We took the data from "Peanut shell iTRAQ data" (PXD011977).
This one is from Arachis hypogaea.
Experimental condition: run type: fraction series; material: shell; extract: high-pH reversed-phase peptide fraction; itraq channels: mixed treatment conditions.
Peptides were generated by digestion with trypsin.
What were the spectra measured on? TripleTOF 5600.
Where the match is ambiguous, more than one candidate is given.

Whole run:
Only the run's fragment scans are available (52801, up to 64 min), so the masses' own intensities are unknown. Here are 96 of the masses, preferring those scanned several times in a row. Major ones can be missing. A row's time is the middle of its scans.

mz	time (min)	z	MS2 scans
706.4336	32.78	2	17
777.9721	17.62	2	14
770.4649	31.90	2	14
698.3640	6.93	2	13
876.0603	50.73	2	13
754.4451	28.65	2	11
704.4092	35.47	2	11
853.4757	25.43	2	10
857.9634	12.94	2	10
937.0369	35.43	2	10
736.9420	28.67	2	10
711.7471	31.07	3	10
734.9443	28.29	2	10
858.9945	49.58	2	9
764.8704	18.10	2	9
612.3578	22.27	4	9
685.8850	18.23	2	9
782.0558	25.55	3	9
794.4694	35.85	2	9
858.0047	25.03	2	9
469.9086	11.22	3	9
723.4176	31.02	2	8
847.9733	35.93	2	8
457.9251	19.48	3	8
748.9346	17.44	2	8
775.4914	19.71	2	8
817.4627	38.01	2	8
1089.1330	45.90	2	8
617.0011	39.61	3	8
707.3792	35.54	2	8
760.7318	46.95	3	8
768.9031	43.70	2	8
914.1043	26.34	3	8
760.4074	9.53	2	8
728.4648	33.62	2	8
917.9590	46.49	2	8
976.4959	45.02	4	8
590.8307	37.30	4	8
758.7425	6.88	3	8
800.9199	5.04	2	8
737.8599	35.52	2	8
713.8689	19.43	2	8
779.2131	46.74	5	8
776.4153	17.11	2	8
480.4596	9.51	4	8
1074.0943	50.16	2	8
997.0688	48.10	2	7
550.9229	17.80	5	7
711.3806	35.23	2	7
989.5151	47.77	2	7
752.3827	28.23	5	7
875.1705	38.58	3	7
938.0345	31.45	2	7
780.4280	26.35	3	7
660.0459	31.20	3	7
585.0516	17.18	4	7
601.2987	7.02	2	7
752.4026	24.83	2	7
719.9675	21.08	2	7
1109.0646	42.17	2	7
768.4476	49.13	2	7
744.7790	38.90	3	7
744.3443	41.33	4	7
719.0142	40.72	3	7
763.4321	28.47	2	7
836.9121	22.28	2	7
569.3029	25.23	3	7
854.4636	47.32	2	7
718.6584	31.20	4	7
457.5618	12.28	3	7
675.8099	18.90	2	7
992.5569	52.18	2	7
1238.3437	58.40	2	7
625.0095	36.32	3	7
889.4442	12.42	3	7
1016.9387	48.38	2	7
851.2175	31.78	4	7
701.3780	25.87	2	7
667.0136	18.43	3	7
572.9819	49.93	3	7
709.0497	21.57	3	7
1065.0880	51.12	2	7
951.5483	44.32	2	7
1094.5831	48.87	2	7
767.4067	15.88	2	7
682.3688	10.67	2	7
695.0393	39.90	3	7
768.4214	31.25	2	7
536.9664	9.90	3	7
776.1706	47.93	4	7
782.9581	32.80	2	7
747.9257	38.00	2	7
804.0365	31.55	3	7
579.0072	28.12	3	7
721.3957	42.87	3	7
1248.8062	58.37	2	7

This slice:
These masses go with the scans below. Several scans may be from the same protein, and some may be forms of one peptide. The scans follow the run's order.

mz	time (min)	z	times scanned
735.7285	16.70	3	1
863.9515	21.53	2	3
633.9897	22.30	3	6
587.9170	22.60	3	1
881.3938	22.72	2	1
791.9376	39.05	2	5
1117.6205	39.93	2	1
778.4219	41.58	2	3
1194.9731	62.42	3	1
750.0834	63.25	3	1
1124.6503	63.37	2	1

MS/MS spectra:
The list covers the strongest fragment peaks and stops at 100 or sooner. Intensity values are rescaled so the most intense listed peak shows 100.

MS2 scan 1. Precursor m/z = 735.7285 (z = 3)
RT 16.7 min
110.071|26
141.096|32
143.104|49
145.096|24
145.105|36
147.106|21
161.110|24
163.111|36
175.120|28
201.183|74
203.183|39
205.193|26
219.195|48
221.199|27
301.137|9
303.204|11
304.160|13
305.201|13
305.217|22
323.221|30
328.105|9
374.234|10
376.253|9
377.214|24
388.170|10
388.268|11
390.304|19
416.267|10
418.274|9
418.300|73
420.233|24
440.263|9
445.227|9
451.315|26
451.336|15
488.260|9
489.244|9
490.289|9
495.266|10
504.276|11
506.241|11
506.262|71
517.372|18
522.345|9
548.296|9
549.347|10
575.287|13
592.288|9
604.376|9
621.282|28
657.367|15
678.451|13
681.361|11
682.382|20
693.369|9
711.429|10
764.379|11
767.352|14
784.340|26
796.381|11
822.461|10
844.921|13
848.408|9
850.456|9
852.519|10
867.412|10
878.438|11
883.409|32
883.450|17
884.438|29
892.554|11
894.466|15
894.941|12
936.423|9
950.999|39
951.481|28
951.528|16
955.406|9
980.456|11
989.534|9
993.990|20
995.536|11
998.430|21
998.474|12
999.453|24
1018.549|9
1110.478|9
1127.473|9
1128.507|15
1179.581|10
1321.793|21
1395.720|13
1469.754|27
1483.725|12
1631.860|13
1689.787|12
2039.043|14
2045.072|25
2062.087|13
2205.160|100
Plausible peptides:
1. (itraq8)-IVEK(itraq8)EDVYDETTR 0.99
Explained peaks: 175.120 [y1]; 377.214 [y3]; 506.262 [y4]; 621.282 [y5]; 784.340 [y6]; 883.409 [y7]; 998.430 [y8]; 1127.473 [y9]; 844.921 [y11^2]; 894.466 [y12^2]; 418.300 [b1]; 517.372 [b2]; 604.376 [b5^2]; 711.429 [b7^2]; 850.456 [b9^2]; 1110.478 [y9-17]; 390.304 [a1]

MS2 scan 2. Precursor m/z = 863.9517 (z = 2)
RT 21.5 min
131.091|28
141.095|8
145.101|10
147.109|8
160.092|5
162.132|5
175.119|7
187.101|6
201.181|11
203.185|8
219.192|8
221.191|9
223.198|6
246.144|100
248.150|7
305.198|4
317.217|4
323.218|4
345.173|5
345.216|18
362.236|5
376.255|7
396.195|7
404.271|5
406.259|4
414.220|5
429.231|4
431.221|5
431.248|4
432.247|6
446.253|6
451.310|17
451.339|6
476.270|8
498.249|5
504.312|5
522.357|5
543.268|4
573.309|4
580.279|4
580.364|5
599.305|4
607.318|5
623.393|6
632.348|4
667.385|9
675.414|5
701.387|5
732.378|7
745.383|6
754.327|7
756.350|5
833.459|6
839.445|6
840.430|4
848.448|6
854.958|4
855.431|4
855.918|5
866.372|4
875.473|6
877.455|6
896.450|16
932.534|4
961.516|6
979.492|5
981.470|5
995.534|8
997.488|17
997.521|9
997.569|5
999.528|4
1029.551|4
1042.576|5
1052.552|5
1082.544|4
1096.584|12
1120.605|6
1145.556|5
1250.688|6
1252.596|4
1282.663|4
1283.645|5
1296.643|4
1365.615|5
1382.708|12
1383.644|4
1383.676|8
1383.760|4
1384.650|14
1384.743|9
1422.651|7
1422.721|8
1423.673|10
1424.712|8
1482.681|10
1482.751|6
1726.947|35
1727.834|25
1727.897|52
Plausible peptides:
1. (itraq8)-GNMQLFSVDQQR 0.90
Explained peaks: 175.119 [y1]; 362.236 [b1]; 476.270 [b2]; 607.318 [b3]; 848.448 [b5]; 995.534 [b6]; 1082.544 [b7]; 1296.643 [b9]; 1424.712 [b10]; 431.221 [y7-18^2]; 854.958 [precursor-18^2]; 855.431 [precursor-17^2]

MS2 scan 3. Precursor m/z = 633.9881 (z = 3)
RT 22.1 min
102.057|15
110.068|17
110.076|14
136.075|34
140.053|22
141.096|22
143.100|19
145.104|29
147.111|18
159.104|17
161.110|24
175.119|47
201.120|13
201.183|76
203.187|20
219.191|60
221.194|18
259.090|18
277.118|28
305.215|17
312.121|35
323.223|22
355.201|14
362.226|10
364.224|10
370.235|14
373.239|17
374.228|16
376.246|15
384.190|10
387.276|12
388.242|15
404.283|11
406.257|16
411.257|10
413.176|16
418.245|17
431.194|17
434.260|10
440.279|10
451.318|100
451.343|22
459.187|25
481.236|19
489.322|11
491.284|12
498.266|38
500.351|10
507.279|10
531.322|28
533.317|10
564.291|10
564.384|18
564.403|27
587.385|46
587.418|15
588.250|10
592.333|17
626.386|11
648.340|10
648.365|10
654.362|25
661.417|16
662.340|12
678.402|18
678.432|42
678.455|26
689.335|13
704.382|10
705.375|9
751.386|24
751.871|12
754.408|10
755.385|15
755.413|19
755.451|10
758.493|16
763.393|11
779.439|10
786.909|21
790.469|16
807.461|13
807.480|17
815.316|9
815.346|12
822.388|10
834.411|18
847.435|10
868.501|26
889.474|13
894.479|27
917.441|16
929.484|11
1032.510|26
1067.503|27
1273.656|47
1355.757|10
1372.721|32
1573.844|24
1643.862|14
Plausible peptides:
1. (itraq8)-VEDGETADTFIVSGR 0.90
Explained peaks: 175.119 [y1]; 418.245 [y4]; 531.322 [y5]; 678.402 [y6]; 779.439 [y7]; 894.479 [y8]; 404.283 [b1]; 533.317 [b2]; 648.340 [b3]; 705.375 [b4]; 834.411 [b5]; 917.441 [b6-18]; 305.215 [whole tag]

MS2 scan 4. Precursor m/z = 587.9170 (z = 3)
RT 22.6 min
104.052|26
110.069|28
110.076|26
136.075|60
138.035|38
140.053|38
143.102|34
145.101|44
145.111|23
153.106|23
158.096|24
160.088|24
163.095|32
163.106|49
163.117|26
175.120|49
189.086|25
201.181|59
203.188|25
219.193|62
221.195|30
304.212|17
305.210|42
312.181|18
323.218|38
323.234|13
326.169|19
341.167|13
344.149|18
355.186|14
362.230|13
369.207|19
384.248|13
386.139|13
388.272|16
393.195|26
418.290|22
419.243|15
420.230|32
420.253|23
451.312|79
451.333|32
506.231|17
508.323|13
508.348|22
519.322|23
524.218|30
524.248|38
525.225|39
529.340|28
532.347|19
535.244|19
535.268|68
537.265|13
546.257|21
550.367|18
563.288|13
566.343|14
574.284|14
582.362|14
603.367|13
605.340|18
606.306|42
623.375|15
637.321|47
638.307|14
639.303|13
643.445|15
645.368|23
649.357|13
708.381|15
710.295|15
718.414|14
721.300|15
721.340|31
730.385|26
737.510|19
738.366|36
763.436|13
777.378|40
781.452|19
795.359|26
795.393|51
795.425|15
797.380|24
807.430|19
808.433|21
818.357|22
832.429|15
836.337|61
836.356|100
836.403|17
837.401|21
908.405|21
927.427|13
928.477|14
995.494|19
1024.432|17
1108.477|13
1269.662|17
Plausible peptides:
1. (itraq8)-DDADDMGTLMMSR 0.99
Explained peaks: 175.120 [y1]; 393.195 [y3]; 637.321 [y5]; 738.366 [y6]; 795.393 [y7]; 535.268 [b2]; 606.306 [b3]; 721.340 [b4]; 836.356 [b5]; 1024.432 [b7]; 158.096 [y1-17]; 506.231 [y4-18]; 777.378 [y7-18]; 908.405 [y8-18]; 818.357 [b5-18]; 104.052 [Imm-M]

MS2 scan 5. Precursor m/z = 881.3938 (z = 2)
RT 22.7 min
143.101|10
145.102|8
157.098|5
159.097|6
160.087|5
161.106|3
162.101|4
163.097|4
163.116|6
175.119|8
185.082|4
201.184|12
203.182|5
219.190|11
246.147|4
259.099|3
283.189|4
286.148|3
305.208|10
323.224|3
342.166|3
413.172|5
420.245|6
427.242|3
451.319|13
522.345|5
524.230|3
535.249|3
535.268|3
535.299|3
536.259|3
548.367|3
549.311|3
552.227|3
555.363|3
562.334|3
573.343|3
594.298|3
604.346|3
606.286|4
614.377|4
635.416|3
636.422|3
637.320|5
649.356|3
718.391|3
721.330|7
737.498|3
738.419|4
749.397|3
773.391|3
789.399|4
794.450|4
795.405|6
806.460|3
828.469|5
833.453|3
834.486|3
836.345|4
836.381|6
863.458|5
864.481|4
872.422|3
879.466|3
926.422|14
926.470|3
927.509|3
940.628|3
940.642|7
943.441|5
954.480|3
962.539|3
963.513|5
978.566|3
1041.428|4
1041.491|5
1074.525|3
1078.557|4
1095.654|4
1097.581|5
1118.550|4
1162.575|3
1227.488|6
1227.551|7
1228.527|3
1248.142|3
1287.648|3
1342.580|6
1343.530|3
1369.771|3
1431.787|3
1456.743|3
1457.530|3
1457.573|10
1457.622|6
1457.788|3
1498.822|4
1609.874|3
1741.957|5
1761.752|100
Same neutral mass as scan 4, in a different charge state and at about the same time. The peaks in common include that scan's b2, b4, b5, y1 and y5.
Plausible peptides:
1. (itraq8)-DDADDMGTLMMSR 0.90
Explained peaks: 175.119 [y1]; 524.230 [y4]; 637.320 [y5]; 926.422 [y8]; 420.245 [b1]; 535.268 [b2]; 721.330 [b4]; 836.345 [b5]

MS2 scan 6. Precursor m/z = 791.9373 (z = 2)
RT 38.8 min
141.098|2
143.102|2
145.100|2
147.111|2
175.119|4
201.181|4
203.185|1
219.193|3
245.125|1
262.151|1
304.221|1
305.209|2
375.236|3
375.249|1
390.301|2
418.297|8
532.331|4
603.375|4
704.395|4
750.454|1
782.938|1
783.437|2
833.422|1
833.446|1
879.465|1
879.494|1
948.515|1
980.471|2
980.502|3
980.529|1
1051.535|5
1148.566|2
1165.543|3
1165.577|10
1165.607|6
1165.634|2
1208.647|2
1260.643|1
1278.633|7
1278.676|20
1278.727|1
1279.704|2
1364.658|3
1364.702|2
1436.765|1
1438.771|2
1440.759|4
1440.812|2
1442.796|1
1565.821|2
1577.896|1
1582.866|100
Plausible peptides:
1. (itraq8)-LNAFESLELSR 0.99
Explained peaks: 175.119 [y1]; 262.151 [y2]; 375.236 [y3]; 704.395 [y6]; 833.446 [y7]; 980.502 [y8]; 1051.535 [y9]; 1165.577 [y10]; 418.297 [b1]; 532.331 [b2]; 603.375 [b3]; 750.454 [b4]; 879.494 [b5]; 1208.647 [b8]; 245.125 [y2-17]; 1148.566 [y10-17]; 948.515 [b6-18]; 390.301 [a1]; 782.938 [precursor-18^2]; 783.437 [precursor-17^2]; 1582.866 [precursor]

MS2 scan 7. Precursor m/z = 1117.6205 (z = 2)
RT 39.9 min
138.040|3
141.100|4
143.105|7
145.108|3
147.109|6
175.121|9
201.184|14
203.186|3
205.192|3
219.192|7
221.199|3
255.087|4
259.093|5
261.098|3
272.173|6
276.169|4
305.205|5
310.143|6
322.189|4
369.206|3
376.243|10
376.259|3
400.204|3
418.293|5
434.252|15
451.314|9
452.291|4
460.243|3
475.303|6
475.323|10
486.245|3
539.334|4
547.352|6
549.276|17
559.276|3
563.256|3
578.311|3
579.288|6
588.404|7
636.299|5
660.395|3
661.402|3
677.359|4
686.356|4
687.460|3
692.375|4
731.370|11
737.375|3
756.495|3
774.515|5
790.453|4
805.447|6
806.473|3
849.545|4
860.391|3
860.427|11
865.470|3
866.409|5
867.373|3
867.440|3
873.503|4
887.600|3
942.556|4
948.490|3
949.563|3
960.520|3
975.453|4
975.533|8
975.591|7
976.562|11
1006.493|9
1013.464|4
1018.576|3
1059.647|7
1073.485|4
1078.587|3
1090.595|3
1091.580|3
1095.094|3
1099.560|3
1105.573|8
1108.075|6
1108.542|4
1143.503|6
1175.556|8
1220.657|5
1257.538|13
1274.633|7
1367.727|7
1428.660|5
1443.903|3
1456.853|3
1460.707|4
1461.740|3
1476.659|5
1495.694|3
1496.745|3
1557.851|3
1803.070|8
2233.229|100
Plausible peptides:
1. (itraq8)-AVIVSWVTVDEPGSSEVR 0.99
Explained peaks: 175.121 [y1]; 731.370 [y7]; 860.427 [y8]; 975.453 [y9]; 1175.556 [y11]; 1274.633 [y12]; 1460.707 [y13]; 376.243 [b1]; 475.323 [b2]; 588.404 [b3]; 687.460 [b4]; 774.515 [b5]; 1059.647 [b7]; 559.276 [y5-18]; 756.495 [b5-18]; 942.556 [b6-18]
Probably mixed in: (itraq8)-EDSTEFEDGIIIQEFR, 2+, precursor 1116.57. Ions: 322.189 [y2]; 579.288 [y4]; 692.375 [y5]; 866.409 [b5]; 1090.595 [y9]

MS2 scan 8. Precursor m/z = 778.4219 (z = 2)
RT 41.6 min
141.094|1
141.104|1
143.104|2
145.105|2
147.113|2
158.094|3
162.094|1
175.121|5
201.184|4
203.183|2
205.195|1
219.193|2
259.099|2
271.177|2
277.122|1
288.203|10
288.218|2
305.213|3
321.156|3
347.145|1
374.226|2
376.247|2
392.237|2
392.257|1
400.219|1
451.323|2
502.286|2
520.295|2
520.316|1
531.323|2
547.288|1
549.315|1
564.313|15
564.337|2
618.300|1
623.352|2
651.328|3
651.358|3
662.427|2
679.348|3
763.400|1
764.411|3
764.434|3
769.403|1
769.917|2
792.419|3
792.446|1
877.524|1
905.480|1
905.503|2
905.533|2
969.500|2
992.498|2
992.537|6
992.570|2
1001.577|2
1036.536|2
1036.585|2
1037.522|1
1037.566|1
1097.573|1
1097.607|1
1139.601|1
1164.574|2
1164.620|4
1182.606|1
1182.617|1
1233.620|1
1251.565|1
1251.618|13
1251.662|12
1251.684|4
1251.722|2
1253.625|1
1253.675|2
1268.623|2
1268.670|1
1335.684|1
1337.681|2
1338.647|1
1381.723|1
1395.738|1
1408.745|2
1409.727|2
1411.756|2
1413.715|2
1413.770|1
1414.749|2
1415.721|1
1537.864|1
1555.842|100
Plausible peptides:
1. (itraq8)-SQMLLDFELR 0.99
Explained peaks: 175.121 [y1]; 288.203 [y2]; 564.313 [y4]; 679.348 [y5]; 792.419 [y6]; 905.503 [y7]; 1036.536 [y8]; 1164.620 [y9]; 392.237 [b1]; 520.295 [b2]; 764.434 [b4]; 877.524 [b5]; 992.537 [b6]; 1139.601 [b7]; 1268.670 [b8]; 1381.723 [b9]; 158.094 [y1-17]; 271.177 [y2-17]; 400.219 [y3-17]; 547.288 [y4-17]; 502.286 [b2-18]; 1251.618 [b8-17]; 623.352 [a3]; 769.917 [precursor-17^2]; 1555.842 [precursor]; 305.213 [whole tag]

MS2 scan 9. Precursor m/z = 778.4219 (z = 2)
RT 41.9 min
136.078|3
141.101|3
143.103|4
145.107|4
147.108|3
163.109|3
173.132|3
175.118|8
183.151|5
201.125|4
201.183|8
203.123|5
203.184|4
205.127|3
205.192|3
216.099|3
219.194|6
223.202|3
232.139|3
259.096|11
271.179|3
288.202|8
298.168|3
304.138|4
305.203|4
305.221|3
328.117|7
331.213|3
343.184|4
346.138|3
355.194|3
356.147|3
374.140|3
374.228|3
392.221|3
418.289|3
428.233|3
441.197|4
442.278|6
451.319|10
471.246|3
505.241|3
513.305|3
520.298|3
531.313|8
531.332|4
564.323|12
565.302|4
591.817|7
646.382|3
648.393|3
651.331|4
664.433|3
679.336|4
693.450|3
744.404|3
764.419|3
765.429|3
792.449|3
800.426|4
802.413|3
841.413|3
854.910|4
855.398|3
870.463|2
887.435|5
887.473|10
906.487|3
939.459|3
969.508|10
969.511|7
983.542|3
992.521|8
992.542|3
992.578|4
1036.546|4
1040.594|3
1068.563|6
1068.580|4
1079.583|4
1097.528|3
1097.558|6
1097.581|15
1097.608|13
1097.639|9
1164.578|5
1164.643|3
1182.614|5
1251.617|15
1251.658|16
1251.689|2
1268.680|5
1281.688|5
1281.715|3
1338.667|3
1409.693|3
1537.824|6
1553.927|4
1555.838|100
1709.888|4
Same precursor as scan 8 and at about the same time. Recurring here: that scan's b2, b4, b6, y1, y2, y4, y5 and y8.
Plausible peptides:
1. (itraq8)-SQMLLDFELR 0.90
Explained peaks: 175.118 [y1]; 288.202 [y2]; 564.323 [y4]; 679.336 [y5]; 1036.546 [y8]; 520.298 [b2]; 651.331 [b3]; 764.419 [b4]; 992.542 [b6]; 271.179 [y2-17]; 1251.617 [b8-17]; 1555.838 [precursor]

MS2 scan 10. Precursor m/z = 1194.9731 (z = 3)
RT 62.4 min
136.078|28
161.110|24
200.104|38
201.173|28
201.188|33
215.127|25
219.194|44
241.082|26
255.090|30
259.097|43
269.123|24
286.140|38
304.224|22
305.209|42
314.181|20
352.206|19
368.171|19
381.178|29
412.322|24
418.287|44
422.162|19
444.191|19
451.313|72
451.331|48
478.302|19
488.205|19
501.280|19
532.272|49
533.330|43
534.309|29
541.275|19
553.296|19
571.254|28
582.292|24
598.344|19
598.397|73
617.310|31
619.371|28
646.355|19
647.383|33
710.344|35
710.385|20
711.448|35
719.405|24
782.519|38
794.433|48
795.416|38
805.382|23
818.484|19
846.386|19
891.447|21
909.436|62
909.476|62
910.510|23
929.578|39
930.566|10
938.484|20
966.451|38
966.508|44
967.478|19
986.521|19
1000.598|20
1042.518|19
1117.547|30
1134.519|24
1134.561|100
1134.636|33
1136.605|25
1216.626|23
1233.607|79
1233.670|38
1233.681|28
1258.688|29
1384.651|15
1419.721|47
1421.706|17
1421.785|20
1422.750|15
Plausible peptides:
1. (itraq8)-LDNFDGPAVGEMAVEAQLYEEAFAIFK(itraq8) 0.90
Explained peaks: 451.313 [y1]; 598.397 [y2]; 782.519 [y4]; 929.578 [y5]; 1000.598 [y6]; 1258.688 [y8]; 1421.785 [y9]; 533.330 [b2]; 647.383 [b3]; 794.433 [b4]; 909.476 [b5]; 966.508 [b6]; 1134.561 [b8]; 1233.670 [b9]; 1419.721 [b11]; 891.447 [b5-18]; 1117.547 [b8-17]; 1216.626 [b9-17]; 619.371 [a3]; 286.140 [internal-VGE]; 422.162 [internal-YEE]; 136.078 [Imm-Y]

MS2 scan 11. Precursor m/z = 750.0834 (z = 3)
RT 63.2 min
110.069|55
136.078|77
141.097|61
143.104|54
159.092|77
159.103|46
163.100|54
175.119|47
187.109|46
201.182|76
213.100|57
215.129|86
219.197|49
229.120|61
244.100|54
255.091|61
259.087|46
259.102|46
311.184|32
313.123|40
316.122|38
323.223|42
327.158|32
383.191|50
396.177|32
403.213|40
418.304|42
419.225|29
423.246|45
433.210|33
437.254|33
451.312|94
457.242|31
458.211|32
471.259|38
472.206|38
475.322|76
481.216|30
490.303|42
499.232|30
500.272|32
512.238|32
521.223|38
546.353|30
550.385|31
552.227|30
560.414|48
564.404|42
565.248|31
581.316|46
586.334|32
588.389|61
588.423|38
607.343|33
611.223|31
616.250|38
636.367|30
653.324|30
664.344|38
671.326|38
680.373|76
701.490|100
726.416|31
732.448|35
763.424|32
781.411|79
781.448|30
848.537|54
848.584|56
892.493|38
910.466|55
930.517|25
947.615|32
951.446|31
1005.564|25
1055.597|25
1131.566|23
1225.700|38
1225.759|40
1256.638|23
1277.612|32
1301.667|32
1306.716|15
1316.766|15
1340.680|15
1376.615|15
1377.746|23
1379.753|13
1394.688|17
Plausible peptides:
1. (itraq8)-LGLLFVYDLETATAVYR 0.99
Explained peaks: 175.119 [y1]; 437.254 [y3]; 680.373 [y6]; 781.411 [y7]; 910.466 [y8]; 418.304 [b1]; 475.322 [b2]; 701.490 [b4]; 947.615 [b6]; 1225.700 [b8]; 763.424 [y7-18]; 560.414 [a3]; 136.078 [Imm-Y]

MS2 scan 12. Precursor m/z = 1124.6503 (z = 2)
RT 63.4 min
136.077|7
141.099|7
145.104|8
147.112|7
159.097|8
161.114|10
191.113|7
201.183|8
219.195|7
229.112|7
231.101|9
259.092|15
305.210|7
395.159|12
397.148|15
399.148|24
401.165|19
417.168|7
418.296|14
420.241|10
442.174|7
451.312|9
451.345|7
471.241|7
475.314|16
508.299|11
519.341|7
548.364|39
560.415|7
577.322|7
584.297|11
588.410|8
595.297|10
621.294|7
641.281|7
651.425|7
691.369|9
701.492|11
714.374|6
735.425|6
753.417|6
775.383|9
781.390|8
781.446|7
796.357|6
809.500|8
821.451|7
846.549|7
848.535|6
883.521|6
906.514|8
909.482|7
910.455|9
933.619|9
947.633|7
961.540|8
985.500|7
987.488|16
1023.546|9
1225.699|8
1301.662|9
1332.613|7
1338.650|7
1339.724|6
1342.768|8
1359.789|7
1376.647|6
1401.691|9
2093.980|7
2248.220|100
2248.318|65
The same neutral mass as scan 11, at another charge and at about the same time. Recurring here: that scan's b1, b2, b4, b6, b8 and y8.
Plausible peptides:
1. (itraq8)-LGLLFVYDLETATAVYR 0.90
Explained peaks: 910.455 [y8]; 1023.546 [y9]; 1301.662 [y11]; 418.296 [b1]; 475.314 [b2]; 588.410 [b3]; 701.492 [b4]; 947.633 [b6]; 1225.699 [b8]; 560.415 [a3]; 136.077 [Imm-Y]; 305.210 [whole tag]

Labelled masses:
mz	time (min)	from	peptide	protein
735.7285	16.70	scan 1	(itraq8)-IVEK(itraq8)EDVYDETTR	Nuclear matrix constituent protein 1-like protein (A0A445DAS1)
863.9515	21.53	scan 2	(itraq8)-GNMQLFSVDQQR	a variant or close relative of Clathrin heavy chain (A0A445C5B9)
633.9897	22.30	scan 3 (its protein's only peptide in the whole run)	(itraq8)-VEDGETADTFIVSGR	Tr-type G domain-containing protein (A0A445AIA8) (rests on one peptide)
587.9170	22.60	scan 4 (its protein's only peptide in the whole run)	(itraq8)-DDADDMGTLMMSR	BRCT domain-containing protein (A0A444X9A2) (rests on one peptide)
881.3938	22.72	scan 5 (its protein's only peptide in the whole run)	(itraq8)-DDADDMGTLMMSR	BRCT domain-containing protein (A0A444X9A2) (rests on one peptide)
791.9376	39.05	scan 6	(itraq8)-LNAFESLELSR	Clathrin heavy chain (A0A445C5B9)
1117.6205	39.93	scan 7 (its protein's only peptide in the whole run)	(itraq8)-AVIVSWVTVDEPGSSEVR	Purple acid phosphatase (A0A445A6R4) (rests on one peptide)
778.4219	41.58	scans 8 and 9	(itraq8)-SQMLLDFELR	Nuclear matrix constituent protein 1-like protein (A0A445DAS1)
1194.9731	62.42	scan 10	(itraq8)-LDNFDGPAVGEMAVEAQLYEEAFAIFK(itraq8)	Clathrin heavy chain (A0A445C5B9)
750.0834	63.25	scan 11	(itraq8)-LGLLFVYDLETATAVYR	Clathrin heavy chain (A0A445C5B9)
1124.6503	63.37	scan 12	(itraq8)-LGLLFVYDLETATAVYR	Clathrin heavy chain (A0A445C5B9)

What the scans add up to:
- Scans 1, 8 and 9: 2 peptides of Nuclear matrix constituent protein 1-like protein (Ahy_A04g017346, A0A445DAS1). These scans cover residues 609-618 and 1105-1117 of its 1190 residues.
- Scans 2, 6, 10, 11 and 12: 4 peptides of Clathrin heavy chain (Ahy_A07g031850, A0A445C5B9) or of its close relatives.